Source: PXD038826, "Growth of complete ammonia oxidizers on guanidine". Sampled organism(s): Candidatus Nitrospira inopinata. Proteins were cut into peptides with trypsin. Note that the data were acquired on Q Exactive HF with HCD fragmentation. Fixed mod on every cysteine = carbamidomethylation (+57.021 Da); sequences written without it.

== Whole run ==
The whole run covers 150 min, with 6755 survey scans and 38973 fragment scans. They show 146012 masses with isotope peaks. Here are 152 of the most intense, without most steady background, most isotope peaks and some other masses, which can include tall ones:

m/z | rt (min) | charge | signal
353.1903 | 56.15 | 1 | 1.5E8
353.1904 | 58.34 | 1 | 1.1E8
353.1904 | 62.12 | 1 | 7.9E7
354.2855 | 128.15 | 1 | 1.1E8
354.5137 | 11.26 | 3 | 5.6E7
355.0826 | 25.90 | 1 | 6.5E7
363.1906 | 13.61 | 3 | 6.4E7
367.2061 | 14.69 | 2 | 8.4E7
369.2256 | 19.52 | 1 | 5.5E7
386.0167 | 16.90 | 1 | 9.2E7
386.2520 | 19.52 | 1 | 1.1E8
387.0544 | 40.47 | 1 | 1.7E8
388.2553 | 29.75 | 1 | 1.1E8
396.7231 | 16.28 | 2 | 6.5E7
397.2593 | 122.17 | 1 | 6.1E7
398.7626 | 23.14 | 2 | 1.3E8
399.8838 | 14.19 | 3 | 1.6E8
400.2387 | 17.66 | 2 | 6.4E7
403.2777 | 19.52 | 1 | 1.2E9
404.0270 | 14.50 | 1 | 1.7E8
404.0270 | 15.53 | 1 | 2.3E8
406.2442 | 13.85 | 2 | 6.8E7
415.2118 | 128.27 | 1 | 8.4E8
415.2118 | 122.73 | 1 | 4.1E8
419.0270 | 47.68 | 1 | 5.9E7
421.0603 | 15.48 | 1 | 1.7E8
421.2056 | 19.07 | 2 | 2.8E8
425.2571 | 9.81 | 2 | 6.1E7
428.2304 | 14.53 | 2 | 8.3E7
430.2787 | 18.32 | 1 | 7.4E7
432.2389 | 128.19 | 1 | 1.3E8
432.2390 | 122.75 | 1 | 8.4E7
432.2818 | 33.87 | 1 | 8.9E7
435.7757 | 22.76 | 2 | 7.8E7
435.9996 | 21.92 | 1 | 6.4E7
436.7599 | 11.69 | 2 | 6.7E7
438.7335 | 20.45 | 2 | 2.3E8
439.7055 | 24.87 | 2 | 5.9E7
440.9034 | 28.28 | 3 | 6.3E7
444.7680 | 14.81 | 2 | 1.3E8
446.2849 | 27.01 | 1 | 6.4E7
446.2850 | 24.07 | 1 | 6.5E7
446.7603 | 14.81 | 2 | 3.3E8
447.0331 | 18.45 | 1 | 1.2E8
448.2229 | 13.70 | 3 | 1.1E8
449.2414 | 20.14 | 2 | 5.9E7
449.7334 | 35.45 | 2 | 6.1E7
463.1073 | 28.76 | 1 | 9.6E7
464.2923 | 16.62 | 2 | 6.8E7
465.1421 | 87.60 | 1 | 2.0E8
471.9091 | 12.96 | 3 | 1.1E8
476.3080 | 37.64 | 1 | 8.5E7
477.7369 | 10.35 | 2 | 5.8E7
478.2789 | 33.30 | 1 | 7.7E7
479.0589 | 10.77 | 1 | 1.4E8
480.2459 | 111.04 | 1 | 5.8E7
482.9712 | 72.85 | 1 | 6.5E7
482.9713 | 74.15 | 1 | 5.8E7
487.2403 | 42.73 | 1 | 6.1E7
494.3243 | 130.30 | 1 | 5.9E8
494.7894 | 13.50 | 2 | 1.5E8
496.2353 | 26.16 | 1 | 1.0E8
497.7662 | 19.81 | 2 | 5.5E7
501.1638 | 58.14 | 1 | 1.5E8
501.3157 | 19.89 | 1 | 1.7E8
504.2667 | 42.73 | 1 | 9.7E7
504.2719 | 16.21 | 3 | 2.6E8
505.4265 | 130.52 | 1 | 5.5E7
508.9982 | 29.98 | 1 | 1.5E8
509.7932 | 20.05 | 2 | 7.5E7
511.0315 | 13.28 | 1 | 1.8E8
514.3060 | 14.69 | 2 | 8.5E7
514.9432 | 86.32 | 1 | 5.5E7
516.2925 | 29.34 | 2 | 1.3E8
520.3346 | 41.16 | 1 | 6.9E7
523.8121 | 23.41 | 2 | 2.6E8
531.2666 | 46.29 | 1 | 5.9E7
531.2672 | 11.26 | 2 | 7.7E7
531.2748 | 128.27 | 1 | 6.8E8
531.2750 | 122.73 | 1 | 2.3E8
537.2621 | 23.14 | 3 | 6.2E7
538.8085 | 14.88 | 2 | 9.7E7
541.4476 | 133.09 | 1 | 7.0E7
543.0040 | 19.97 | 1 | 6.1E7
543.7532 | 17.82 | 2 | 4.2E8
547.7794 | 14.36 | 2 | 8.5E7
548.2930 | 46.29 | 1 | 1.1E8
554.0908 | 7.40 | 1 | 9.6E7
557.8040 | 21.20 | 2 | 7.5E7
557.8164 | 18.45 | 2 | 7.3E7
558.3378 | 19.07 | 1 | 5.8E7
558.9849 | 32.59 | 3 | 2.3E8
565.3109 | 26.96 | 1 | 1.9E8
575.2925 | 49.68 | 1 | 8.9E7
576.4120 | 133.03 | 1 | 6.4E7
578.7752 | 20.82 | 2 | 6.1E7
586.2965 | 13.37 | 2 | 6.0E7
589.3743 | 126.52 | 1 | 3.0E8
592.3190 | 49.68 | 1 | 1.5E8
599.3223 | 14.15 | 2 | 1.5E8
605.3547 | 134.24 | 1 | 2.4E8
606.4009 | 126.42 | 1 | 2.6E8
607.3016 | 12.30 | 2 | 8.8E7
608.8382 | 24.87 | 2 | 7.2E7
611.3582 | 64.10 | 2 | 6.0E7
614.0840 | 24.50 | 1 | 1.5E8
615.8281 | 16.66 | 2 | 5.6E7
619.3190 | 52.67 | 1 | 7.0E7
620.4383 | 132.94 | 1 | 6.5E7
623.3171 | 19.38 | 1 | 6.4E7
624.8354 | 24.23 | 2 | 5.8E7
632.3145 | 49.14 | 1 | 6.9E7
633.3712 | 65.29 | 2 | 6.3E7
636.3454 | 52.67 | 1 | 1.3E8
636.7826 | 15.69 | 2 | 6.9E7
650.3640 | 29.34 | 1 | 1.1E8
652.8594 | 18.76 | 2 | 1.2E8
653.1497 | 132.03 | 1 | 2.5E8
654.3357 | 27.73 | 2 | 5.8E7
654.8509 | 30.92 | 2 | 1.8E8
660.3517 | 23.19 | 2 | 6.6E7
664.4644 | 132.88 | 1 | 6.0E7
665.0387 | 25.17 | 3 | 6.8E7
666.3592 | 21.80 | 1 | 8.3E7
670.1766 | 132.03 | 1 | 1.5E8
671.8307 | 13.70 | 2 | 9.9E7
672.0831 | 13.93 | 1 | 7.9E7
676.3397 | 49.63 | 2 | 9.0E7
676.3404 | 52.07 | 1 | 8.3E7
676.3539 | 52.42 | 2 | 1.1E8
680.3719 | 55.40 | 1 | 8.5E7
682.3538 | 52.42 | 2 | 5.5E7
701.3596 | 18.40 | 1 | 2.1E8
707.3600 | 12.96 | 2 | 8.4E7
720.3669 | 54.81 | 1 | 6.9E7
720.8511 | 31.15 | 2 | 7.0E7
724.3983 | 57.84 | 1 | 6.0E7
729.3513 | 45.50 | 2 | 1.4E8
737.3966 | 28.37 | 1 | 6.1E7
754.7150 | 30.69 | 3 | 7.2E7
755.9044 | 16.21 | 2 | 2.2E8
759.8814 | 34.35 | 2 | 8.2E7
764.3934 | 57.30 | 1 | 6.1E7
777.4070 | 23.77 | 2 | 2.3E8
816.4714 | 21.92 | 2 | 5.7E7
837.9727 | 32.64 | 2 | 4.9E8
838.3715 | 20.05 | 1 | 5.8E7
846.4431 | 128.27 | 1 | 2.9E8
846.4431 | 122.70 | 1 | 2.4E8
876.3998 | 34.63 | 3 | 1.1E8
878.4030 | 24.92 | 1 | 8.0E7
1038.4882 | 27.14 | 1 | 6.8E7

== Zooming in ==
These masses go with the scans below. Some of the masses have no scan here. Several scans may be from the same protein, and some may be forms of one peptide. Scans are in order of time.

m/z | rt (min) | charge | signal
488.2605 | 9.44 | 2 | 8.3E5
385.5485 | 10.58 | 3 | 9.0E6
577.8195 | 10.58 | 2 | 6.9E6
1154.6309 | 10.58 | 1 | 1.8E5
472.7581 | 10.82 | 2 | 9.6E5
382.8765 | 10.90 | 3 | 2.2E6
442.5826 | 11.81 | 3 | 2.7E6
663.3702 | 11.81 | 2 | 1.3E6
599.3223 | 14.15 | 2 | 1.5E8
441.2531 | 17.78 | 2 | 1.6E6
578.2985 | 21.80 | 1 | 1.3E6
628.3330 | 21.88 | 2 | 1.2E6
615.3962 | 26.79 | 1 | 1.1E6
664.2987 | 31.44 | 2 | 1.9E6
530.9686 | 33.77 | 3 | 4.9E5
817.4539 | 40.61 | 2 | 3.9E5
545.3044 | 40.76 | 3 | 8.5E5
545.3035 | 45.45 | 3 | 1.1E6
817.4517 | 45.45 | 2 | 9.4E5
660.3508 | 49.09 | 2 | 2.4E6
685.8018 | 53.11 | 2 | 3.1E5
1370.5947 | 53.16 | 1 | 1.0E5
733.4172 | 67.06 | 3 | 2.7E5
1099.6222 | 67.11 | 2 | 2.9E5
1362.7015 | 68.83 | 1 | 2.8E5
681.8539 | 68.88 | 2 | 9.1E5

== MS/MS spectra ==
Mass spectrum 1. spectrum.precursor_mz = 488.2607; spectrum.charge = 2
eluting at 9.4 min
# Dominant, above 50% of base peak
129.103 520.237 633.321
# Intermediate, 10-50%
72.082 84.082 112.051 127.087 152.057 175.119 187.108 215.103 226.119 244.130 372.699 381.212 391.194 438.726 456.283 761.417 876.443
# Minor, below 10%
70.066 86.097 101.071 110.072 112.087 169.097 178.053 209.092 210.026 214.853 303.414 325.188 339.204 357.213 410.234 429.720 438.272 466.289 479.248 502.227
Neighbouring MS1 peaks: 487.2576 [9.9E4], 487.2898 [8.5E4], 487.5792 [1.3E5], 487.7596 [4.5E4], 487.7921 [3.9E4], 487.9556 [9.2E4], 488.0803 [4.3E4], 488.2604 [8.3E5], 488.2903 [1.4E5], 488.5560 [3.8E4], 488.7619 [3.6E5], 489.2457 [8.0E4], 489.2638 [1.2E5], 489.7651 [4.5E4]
Explained peaks:
ion	m/z
y1+ +R	175.119
y3+ +SE	391.194
y4+ +E	520.237
y5+ +L	633.321
y6+ +K	761.417
y6++	381.212
y7+ +D	876.443
y7++	438.726
b2+ +VD	215.103
b4+ +KL	456.283
y4-H2O+	502.227
y6-NH3++	372.699
y7-H2O++	429.720
b3-H2O+	325.188
b4-H2O+	438.272
a2+	187.108
int DK	244.130
int DKL	357.213
imm(V)	72.082
imm(K-NH3)	84.082
imm(L/I)	86.097
imm(R-NH3)	112.087
Top hit: VDKLESER (99%)

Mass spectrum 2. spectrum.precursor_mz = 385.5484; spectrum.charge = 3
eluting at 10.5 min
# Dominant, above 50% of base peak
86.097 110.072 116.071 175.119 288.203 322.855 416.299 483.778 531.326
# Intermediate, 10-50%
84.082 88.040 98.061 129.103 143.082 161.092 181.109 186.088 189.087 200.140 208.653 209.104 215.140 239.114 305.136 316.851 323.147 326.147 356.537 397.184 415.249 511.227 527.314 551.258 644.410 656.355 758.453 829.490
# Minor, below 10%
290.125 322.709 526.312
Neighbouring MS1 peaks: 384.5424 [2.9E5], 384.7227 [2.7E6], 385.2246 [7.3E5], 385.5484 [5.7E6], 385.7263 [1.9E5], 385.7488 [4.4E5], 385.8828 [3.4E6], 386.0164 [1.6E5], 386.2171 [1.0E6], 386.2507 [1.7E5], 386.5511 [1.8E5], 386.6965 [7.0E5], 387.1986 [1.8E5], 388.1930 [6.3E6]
Explained peaks:
ion	m/z
y1+ +R	175.119
y2+ +I	288.203
y3+ +K	416.299
y3++	208.653
y4+ +D	531.326
y5+ +L	644.410
y5++	322.709
y6+ +N	758.453
y7+ +A	829.490
y7++	415.249
y8++ +H	483.778
y8+++	322.855
y9+++ +T	356.537
b2+ +ST	189.087
b3+ +H	326.147
b4+ +A	397.184
b5+ +N	511.227
y3-NH3++	200.140
a2+	161.092
int HA-CO	181.109
int AN	186.088
int HA	209.104
int TH	239.114
int HAN	323.147
imm(K-NH3)	84.082
imm(L/I)	86.097
imm(D)	88.040
imm(H)	110.072
Top hit: STHANLDKIR (99%)

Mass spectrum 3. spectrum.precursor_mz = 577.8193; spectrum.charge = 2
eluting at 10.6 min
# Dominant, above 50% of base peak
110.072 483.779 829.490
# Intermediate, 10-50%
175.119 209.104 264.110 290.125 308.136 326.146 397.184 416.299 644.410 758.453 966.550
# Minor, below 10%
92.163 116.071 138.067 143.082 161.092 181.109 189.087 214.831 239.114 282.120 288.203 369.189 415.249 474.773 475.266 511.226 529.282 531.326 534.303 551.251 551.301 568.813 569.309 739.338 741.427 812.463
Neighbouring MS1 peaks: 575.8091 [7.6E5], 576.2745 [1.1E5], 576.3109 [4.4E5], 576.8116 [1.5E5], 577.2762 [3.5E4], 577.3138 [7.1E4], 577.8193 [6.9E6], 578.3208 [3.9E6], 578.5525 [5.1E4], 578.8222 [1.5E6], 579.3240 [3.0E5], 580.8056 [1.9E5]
The same neutral mass as scan 2, in a different charge state and at about the same time. Recurring here: that scan's y2+, y3+, y4+, y5+, y6+, y7+, y7++ and y8++.
Explained peaks:
ion	m/z
y1+ +R	175.119
y2+ +I	288.203
y3+ +K	416.299
y4+ +D	531.326
y5+ +L	644.410
y6+ +N	758.453
y7+ +A	829.490
y7++	415.249
y8+ +H	966.550
y8++	483.779
y9++ +T	534.303
b2+ +ST	189.087
b3+ +H	326.146
b4+ +A	397.184
b5+ +N	511.226
b7+ +LD	739.338
y6-NH3+	741.427
y7-NH3+	812.463
y8-H2O++	474.773
y8-NH3++	475.266
b3-H2O+	308.136
a2+	161.092
a4+	369.189
p-H2O++	568.813
p-NH3++	569.309
int HA-CO	181.109
int HA	209.104
int TH	239.114
imm(H)	110.072
Top hit: STHANLDKIR (99%)

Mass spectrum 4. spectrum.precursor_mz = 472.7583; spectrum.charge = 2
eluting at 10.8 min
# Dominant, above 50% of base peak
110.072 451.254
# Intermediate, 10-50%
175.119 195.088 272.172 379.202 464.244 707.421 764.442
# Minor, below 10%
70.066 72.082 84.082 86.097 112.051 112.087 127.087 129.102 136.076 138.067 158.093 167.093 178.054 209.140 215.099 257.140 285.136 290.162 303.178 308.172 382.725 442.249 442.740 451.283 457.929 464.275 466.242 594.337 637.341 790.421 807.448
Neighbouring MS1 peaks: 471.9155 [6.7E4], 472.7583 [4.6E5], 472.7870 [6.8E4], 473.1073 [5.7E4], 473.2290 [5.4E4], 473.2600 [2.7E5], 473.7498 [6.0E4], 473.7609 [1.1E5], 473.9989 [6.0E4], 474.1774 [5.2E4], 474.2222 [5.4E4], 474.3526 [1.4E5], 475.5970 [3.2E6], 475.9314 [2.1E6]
Explained peaks:
ion	m/z
y1+ +R	175.119
y2+ +Q	303.178
y3+ +Y	466.242
y4+ +K(+43.01)	637.341
y6+ +GL	807.448
b2+ +HG	195.088
b3+ +L	308.172
y1-NH3+	158.093
y6-NH3+	790.421
b3-H2O+	290.162
a2+	167.093
p-NH3++	464.244
imm(L/I)	86.097
imm(H)	110.072
imm(R-NH3)	112.087
imm(Y)	136.076
Top hit: HGLK(+43.01)YQR (90%)

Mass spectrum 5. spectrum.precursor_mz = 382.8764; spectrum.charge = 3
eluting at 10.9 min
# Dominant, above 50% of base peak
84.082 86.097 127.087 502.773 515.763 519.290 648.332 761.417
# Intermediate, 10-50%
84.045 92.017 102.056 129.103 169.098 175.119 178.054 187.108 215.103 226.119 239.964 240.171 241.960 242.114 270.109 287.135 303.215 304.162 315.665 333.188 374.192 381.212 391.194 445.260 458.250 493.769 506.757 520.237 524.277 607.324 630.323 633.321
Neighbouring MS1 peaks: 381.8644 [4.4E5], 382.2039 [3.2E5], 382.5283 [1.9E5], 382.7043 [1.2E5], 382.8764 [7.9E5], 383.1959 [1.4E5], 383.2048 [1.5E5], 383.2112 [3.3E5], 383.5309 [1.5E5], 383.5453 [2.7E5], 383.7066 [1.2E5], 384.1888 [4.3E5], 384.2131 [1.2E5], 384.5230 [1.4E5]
Explained peaks:
ion	m/z
y2+ +RK	303.215
y4+ +SE	519.290
y5+ +E	648.332
y6+ +L	761.417
y6++	381.212
y7++ +K	445.260
y8++ +D	502.773
y1-H2O+	129.103
y5-H2O+	630.323
y5-H2O++	315.665
y8-H2O++	493.769
imm(E-H2O)	84.045
imm(K-NH3)	84.082
imm(L/I)	86.097
imm(E)	102.056
Top hit: (+43.01)-VDKLESERK (65%); alternatively VDK(+43.01)LESERK (20%)

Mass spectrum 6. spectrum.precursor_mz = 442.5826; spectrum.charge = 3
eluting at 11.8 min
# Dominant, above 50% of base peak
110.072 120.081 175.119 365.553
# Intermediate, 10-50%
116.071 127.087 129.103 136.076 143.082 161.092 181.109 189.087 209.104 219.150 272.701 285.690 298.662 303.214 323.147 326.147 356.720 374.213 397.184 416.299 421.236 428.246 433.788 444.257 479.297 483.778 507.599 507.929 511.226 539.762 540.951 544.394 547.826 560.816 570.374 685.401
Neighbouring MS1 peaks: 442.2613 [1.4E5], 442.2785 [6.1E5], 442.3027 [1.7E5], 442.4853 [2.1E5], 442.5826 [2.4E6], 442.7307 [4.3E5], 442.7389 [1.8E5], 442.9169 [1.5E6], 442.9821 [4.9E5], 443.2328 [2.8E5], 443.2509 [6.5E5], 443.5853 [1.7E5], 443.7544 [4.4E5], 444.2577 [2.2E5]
Explained peaks: none
Top hit: no peptide assigned

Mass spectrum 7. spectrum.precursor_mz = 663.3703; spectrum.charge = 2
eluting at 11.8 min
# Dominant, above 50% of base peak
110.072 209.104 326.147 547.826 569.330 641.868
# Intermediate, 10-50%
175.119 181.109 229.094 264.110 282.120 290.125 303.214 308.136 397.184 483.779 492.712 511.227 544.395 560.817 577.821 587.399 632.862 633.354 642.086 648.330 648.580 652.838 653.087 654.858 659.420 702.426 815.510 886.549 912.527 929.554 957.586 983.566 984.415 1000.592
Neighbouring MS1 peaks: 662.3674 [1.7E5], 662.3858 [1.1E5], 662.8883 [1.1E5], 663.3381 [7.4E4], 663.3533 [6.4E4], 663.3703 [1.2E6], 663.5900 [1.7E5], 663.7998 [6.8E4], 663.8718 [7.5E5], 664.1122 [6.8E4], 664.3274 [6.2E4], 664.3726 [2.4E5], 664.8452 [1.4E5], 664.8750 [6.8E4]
Relative to scan 3, the neutral mass is about 171.10 Da heavier. Recurring here: that scan's b3+, b4+ and b5+. Moved by the same mass: scan 3's y3+ to 587.399 (y4+ here), y4+ to 702.426 (y5+ here), y5+ to 815.510 (y6+ here), y6+ to 929.554 (y7+ here), y7+ to 1000.592 (y8+ here).
Explained peaks:
ion	m/z
y2+ +RK	303.214
y4+ +K(+43.01)I	587.399
y5+ +D	702.426
y6+ +L	815.510
y7+ +N	929.554
y8+ +A	1000.592
y9++ +H	569.330
b3+ +STH	326.147
b4+ +A	397.184
b5+ +N	511.227
y7-NH3+	912.527
y8-NH3+	983.566
y9-NH3++	560.817
b3-H2O+	308.136
p-NH3++	654.858
int HA-CO	181.109
int HA	209.104
imm(H)	110.072
Top hit: STHANLDK(+43.01)IRK (85%)

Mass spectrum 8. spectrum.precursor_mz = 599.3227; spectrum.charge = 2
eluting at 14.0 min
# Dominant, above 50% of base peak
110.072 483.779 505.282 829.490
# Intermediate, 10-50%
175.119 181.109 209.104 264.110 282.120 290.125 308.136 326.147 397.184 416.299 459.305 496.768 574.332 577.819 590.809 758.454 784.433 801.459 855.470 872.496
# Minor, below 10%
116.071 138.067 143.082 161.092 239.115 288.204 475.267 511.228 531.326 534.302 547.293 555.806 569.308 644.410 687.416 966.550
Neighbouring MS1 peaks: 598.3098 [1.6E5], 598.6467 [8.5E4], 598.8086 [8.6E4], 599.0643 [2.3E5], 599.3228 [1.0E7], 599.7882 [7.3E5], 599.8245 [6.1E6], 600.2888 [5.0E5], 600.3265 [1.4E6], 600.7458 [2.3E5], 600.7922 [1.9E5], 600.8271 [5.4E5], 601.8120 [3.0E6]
Relative to scan 3, the neutral mass is about 43.01 Da heavier. Recurring here: that scan's b3+, b4+, b5+, y1+ and y2+. Moved by the same mass: scan 3's y3+ to 459.305, y4+ to 574.332, y5+ to 687.416, y6+ to 801.459, y7+ to 872.496.
Explained peaks:
ion	m/z
y1+ +R	175.119
y2+ +I	288.204
y3+ +K(+43.01)	459.305
y4+ +D	574.332
y5+ +L	687.416
y6+ +N	801.459
y7+ +A	872.496
y8++ +H	505.282
y9++ +T	555.806
b3+ +STH	326.147
b4+ +A	397.184
b5+ +N	511.228
y6-NH3+	784.433
y7-NH3+	855.470
y8-NH3++	496.768
y9-NH3++	547.293
b3-H2O+	308.136
a2+	161.092
p-NH3++	590.809
int HA-CO	181.109
int HA	209.104
int TH	239.115
imm(H)	110.072
Top hit: STHANLDK(+43.01)IR (80%)

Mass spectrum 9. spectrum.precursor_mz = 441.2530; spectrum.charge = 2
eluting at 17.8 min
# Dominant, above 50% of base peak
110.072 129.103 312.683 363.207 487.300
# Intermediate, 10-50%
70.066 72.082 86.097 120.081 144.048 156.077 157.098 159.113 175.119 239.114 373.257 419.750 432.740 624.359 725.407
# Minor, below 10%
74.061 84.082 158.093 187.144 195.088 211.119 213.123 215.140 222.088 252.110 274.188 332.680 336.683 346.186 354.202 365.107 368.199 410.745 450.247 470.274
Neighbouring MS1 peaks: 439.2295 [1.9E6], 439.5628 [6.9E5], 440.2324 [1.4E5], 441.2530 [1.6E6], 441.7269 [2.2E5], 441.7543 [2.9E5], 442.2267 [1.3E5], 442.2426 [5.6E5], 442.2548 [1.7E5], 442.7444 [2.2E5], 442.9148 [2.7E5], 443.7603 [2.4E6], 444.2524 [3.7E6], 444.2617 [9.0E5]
Explained peaks:
ion	m/z
y1+ +R	175.119
y2+ +V	274.188
y3+ +V	373.257
y4+ +N	487.300
y5+ +H	624.359
y5++	312.683
y6+ +T	725.407
y6++	363.207
b1+ +(+43.01)-I	157.098
y1-NH3+	158.093
y4-NH3+	470.274
a1+	129.103
p-NH3++	432.740
int TH-CO	211.119
int TH	239.114
int HN	252.110
int HNVV	450.247
imm(V)	72.082
imm(T)	74.061
imm(L/I)	86.097
imm(H)	110.072
Top hit: (+43.01)-ITHNVVR (90%)

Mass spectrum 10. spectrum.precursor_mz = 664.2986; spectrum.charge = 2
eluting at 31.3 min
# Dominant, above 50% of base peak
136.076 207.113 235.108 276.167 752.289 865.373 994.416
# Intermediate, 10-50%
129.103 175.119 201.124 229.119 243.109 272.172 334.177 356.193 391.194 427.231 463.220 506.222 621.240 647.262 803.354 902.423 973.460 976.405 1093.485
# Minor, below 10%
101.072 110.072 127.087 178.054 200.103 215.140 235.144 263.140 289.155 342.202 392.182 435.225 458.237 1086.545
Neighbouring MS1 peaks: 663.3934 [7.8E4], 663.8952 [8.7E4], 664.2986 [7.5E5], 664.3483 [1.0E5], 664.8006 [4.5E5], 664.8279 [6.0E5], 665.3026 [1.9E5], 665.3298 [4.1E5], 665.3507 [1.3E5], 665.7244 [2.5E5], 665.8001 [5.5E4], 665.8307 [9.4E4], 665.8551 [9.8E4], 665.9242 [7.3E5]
Explained peaks:
ion	m/z
y1+ +R	175.119
y2+ +T	276.167
y3+ +D	391.194
y4+ +D	506.222
y6+ +MD	752.289
y7+ +I	865.373
y8+ +E	994.416
y9+ +V	1093.485
b2+ +AY	235.108
b3+ +V	334.177
b4+ +E	463.220
y8-H2O+	976.405
a2+	207.113
a4+	435.225
int VE-CO	201.124
int VE	229.119
int YV-CO	235.144
int YV	263.140
int VEI	342.202
int YVE	392.182
imm(Y)	136.076
Top hit: AYVEIMDDDTR (99%)

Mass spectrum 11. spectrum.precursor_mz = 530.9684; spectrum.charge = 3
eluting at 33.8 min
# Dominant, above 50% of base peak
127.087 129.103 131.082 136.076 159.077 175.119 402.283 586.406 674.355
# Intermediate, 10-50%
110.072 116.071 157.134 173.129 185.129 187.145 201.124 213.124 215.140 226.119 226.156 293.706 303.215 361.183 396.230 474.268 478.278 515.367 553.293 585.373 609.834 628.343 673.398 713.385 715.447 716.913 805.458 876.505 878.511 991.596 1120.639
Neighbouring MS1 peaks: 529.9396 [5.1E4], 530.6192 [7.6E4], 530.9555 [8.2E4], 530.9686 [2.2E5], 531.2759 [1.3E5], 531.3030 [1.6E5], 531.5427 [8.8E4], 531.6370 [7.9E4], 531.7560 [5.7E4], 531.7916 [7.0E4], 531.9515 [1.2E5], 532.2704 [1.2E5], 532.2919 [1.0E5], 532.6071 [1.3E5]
Explained peaks:
ion	m/z
y1+ +R	175.119
y2+ +K	303.215
y3+ +V	402.283
y4+ +L	515.367
y5+ +A	586.406
y5++	293.706
y6+ +E	715.447
y7+ +Y	878.511
y8+ +L	991.596
y9+ +E	1120.639
y11++ +PK	673.398
y12++ +S	716.913
y12+++	478.278
b2+ +SA	159.077
b7+	713.385
a2+	131.082
int AL-CO	157.134
int AL	185.129
int PK	226.156
imm(Y)	136.076
Top hit: SASPKELYEALVKR (99%)

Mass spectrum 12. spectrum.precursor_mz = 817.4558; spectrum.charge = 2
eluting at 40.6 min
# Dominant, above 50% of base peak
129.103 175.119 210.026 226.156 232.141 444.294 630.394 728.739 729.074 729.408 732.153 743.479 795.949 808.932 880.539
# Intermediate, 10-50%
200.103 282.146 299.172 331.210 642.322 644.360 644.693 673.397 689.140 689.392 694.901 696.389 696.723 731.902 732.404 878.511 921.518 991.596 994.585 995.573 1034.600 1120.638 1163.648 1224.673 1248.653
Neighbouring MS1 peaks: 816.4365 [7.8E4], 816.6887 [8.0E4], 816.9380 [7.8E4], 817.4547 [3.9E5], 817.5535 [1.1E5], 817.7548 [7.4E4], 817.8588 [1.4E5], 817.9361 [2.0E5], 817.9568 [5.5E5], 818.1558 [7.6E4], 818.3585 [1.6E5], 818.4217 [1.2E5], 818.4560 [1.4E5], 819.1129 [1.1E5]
Explained peaks:
ion	m/z
y1+ +R	175.119
y7+	878.511
y8+ +L	991.596
y9+ +E	1120.638
y11++ +PK(+43.01)	694.901
y12-H2O++	729.408
p-NH3++	808.932
Top hit: SASPK(+43.01)ELYEALVKR (15%); alternatively SASPKELYEALVK(+43.01)R (10%); alternatively (+43.01)-SASPKELYEALVKR (5%)

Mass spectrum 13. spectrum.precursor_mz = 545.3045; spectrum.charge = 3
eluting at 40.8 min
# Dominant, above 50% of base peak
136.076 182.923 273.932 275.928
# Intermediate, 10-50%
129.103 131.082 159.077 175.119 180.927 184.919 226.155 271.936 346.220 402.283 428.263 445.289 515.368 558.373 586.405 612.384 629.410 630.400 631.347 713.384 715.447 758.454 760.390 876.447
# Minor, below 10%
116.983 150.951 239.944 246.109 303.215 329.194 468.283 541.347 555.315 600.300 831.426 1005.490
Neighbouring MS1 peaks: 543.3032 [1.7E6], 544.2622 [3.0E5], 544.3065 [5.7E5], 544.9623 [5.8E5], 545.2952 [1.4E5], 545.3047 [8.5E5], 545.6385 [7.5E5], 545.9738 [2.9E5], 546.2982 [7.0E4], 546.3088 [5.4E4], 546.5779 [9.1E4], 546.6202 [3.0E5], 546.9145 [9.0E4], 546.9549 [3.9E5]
Against scan 11, this peptide measures about 43.01 Da heavier. Shared peaks include that scan's b2+, b7+ and y1+. Shifted by that mass: scan 11's y2+ to 346.220, y3+ to 445.289, y4+ to 558.373, y5+ to 629.410, y6+ to 758.454.
Explained peaks:
ion	m/z
y1+ +R	175.119
y2+ +K(+43.01)	346.220
y3+ +V	445.289
y4+ +L	558.373
y5+ +A	629.410
y6+ +E	758.454
b2+ +SA	159.077
b3+ +S	246.109
b6+ +PKE	600.300
b7+ +L	713.384
b8+ +Y	876.447
b9+ +E	1005.490
y2-NH3+	329.194
y3-NH3+	428.263
y4-NH3+	541.347
y5-NH3+	612.384
a2+	131.082
int PK	226.155
int PKEL	468.283
int PKELY	631.347
int PKELYE	760.390
imm(Y)	136.076
Top hit: SASPKELYEALVK(+43.01)R (90%)

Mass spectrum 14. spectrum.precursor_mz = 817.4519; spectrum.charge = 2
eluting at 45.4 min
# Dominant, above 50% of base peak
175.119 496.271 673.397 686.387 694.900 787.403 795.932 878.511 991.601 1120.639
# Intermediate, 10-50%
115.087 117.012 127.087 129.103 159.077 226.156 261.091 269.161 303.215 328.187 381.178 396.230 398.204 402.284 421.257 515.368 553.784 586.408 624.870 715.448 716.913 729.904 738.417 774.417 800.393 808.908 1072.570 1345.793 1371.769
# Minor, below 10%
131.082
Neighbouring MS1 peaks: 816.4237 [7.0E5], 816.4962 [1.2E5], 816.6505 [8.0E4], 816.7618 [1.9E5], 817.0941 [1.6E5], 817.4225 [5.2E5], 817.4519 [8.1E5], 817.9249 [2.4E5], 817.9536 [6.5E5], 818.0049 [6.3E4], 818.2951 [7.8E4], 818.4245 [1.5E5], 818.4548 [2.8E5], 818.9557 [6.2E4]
Explained peaks: none
Top hit: no peptide assigned

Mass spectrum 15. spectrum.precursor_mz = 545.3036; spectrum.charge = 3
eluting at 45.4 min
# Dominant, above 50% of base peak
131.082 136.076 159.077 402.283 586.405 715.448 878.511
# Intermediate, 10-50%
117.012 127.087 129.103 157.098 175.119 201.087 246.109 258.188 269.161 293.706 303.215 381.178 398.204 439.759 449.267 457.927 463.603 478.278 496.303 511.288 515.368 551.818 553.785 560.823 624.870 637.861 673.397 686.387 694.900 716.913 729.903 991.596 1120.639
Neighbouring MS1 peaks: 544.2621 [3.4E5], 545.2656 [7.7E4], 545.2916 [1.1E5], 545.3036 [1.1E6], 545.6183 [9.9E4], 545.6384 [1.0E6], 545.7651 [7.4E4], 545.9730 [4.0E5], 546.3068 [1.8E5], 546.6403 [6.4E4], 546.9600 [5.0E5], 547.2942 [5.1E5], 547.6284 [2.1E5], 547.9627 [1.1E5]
Against scan 11, the neutral mass is about 43.01 Da heavier. Shared peaks include that scan's y5++, y6+, y7+, y8+, y9+, y11++, y12++ and y12+++.
Explained peaks:
ion	m/z
y1+ +R	175.119
y2+ +K	303.215
y3+ +V	402.283
y4+ +L	515.368
y4++	258.188
y5+ +A	586.405
y5++	293.706
y6+ +E	715.448
y7+ +Y	878.511
y7++	439.759
y8+ +L	991.596
y8++	496.303
y9+ +E	1120.639
y9++	560.823
y10++ +K	624.870
y11++ +P	673.397
y11+++	449.267
y12++ +S	716.913
y12+++	478.278
y9-H2O++	551.818
int AS-CO	131.082
int AS	159.077
int EA	201.087
imm(Y)	136.076
Top hit: (+43.01)-SASPKELYEALVKR (75%); alternatively SASPK(+43.01)ELYEALVKR (10%)

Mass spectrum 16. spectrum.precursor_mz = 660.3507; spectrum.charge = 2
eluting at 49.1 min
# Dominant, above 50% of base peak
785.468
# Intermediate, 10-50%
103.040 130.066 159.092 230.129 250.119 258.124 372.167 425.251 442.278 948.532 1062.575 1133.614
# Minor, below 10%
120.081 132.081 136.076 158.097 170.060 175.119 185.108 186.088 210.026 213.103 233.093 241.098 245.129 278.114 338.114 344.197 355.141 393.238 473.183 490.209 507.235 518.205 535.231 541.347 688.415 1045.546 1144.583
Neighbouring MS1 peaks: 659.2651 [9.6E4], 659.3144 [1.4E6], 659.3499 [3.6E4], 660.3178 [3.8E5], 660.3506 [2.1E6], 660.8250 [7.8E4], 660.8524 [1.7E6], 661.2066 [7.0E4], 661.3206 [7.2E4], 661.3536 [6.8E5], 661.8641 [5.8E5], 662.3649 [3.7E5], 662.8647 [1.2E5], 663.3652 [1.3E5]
Explained peaks:
ion	m/z
y1+ +R	175.119
y4+ +PGI	442.278
y5+ +V	541.347
y6+ +F	688.415
y7+ +P	785.468
y7++	393.238
y8+ +Y	948.532
y9+ +N	1062.575
y10+ +A	1133.614
b2+ +WA	258.124
b3+ +N	372.167
b4+ +Y	535.231
y4-NH3+	425.251
y9-NH3+	1045.546
b3-NH3+	355.141
b4-NH3+	518.205
a2+	230.129
a4+	507.235
int AN	186.088
int PF	245.129
int NY-CO	250.119
int NY	278.114
int PFV	344.197
imm(F)	120.081
imm(Y)	136.076
imm(W)	159.092
Top hit: WANYPFVPGIR (99%)

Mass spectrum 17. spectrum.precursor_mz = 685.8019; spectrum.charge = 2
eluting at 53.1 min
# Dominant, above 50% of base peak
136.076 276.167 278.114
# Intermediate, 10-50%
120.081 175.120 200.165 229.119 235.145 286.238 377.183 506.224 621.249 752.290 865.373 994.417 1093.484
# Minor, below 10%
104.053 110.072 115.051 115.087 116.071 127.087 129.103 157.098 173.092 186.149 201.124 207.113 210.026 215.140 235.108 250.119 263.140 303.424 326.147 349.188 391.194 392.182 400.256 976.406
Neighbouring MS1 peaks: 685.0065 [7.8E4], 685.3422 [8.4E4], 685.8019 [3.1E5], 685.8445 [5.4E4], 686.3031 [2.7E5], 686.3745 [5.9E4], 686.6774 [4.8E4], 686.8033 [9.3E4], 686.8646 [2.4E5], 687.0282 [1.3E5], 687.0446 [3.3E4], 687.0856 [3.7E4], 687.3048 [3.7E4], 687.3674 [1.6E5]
Compared with scan 10, the neutral mass is about 43.01 Da heavier. The peaks in common include scan 10's y1+, y2+, y3+, y6+, y8+ and y9+. Moved by the same mass: scan 10's b2+ to 278.114, b3+ to 377.183, b4+ to 506.224.
Explained peaks:
ion	m/z
y1+ +R	175.120
y2+ +T	276.167
y3+ +D	391.194
y5+ +DD	621.249
y6+ +M	752.290
y8+ +EI	994.417
y9+ +V	1093.484
b1+ +(+43.01)-A	115.051
b2+ +Y	278.114
b3+ +V	377.183
b4+ +E	506.224
b7+ +IMD	865.373
y8-H2O+	976.406
a2+	250.119
a3+	349.188
int VE-CO	201.124
int VE	229.119
int YV-CO	235.145
int YV	263.140
int YVE	392.182
imm(M)	104.053
imm(Y)	136.076
Top hit: (+43.01)-AYVEIMDDDTR (85%)

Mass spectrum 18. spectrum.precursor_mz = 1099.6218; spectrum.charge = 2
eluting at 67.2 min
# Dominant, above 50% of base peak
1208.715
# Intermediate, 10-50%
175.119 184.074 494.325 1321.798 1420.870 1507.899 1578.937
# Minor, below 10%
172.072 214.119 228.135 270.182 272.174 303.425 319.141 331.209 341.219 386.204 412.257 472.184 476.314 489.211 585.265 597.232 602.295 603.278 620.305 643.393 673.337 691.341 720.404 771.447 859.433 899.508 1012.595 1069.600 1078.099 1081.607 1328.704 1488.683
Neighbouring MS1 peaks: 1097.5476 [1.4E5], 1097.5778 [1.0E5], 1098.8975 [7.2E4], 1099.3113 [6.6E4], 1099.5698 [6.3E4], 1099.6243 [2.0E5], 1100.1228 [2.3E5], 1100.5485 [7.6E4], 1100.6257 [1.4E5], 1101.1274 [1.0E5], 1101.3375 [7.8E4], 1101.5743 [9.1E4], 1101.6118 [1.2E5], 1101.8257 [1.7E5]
Explained peaks:
ion	m/z
y1+ +R	175.119
y3+ +GV	331.209
y7+	643.393
y8+ +Q	771.447
y9+ +Q	899.508
y10+ +L	1012.595
y12+ +PV	1208.715
y13+ +L	1321.798
y14+ +V	1420.870
y15+ +S	1507.899
y16+ +A	1578.937
b6+	620.305
b7+ +A	691.341
b5-H2O+	489.211
b6-H2O+	602.295
b6-NH3+	603.278
b7-H2O+	673.337
b9-H2O+	859.433
int NI	228.135
int LGV	270.182
int VLQ	341.219
int GTNI	386.204
Top hit: SFGTNIASVLPVLQQGAALGVR (99%)

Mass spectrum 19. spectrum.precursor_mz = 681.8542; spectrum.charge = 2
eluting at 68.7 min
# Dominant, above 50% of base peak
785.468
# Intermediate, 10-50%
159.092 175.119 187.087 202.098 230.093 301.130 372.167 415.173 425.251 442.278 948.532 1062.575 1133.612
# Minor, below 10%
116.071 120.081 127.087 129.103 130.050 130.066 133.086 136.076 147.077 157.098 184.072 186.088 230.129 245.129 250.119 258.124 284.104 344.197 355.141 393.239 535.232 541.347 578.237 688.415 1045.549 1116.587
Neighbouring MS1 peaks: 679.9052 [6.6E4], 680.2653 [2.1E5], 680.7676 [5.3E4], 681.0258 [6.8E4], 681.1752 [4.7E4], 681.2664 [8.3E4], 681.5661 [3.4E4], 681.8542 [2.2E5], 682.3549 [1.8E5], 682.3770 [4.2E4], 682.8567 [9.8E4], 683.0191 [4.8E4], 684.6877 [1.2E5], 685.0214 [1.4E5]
Relative to scan 16, this peptide measures about 43.01 Da heavier. The peaks in common include that scan's y4+, y5+, y6+, y7+, y7++, y8+, y9+ and y10+. Moved by the same mass: scan 16's b2+ to 301.130, b3+ to 415.173, b4+ to 578.237.
Explained peaks:
ion	m/z
y1+ +R	175.119
y4+ +PGI	442.278
y5+ +V	541.347
y6+ +F	688.415
y7+ +P	785.468
y7++	393.239
y8+ +Y	948.532
y9+ +N	1062.575
y10+ +A	1133.612
b1+ +(+43.01)-W	230.093
b2+ +A	301.130
b3+ +N	415.173
b4+ +Y	578.237
y4-NH3+	425.251
y9-NH3+	1045.549
y10-NH3+	1116.587
a1+	202.098
int AN	186.088
int PF	245.129
int PFV	344.197
imm(F)	120.081
imm(Y)	136.076
imm(W)	159.092
Top hit: (+43.01)-WANYPFVPGIR (85%)

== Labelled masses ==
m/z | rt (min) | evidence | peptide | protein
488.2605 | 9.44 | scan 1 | VDKLESER | hao
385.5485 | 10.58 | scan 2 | STHANLDKIR | hao
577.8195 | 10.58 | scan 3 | STHANLDKIR | hao
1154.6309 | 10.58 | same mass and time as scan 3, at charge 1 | STHANLDKIR | hao
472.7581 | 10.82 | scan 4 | HGLK(+43.01)YQR | hao
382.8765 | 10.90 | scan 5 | (+43.01)-VDKLESERK (site uncertain) | hao
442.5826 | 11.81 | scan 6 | unlabelled | -
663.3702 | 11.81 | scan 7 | STHANLDK(+43.01)IRK | hao
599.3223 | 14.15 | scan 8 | STHANLDK(+43.01)IR (uncertain) | hao, if the peptide is right
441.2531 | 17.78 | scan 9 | (+43.01)-ITHNVVR | hao
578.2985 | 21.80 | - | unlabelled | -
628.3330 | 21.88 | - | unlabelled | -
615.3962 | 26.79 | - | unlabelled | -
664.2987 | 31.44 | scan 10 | AYVEIMDDDTR | hao
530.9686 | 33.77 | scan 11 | SASPKELYEALVKR | hao
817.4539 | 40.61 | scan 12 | SASPK(+43.01)ELYEALVKR (only a guess) | hao, if the peptide is right
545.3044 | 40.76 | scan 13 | SASPKELYEALVK(+43.01)R | hao
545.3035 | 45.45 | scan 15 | (+43.01)-SASPKELYEALVKR (site uncertain) | hao
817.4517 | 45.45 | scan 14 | unlabelled | -
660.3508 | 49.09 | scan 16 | WANYPFVPGIR | hao
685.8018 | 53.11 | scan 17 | (+43.01)-AYVEIMDDDTR | hao
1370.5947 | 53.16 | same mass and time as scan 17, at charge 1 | (+43.01)-AYVEIMDDDTR | hao
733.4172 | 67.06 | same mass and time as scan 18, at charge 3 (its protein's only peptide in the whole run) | SFGTNIASVLPVLQQGAALGVR | VPLPA-CTERM protein sorting domain-containing protein (A0A0S4KQD9) (rests on one peptide)
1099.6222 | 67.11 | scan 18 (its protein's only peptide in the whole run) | SFGTNIASVLPVLQQGAALGVR | VPLPA-CTERM protein sorting domain-containing protein (A0A0S4KQD9) (rests on one peptide)
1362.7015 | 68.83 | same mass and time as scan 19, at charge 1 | (+43.01)-WANYPFVPGIR | hao
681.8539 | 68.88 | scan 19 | (+43.01)-WANYPFVPGIR | hao

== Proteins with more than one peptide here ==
- Scans 1, 2, 3, 4, 5, 7, 9, 10, 11, 13, 15, 16, 17 and 19: 9 peptides of Hydroxylamine dehydrogenase (hao, A0A0S4KTM8, Candidatus Nitrospira). These scans cover residues 42-55, 120-130, 302-308, 344-350, 354-364, 499-509 and 520-528 of its 569 residues. Scans 8 and 12 may belong here too.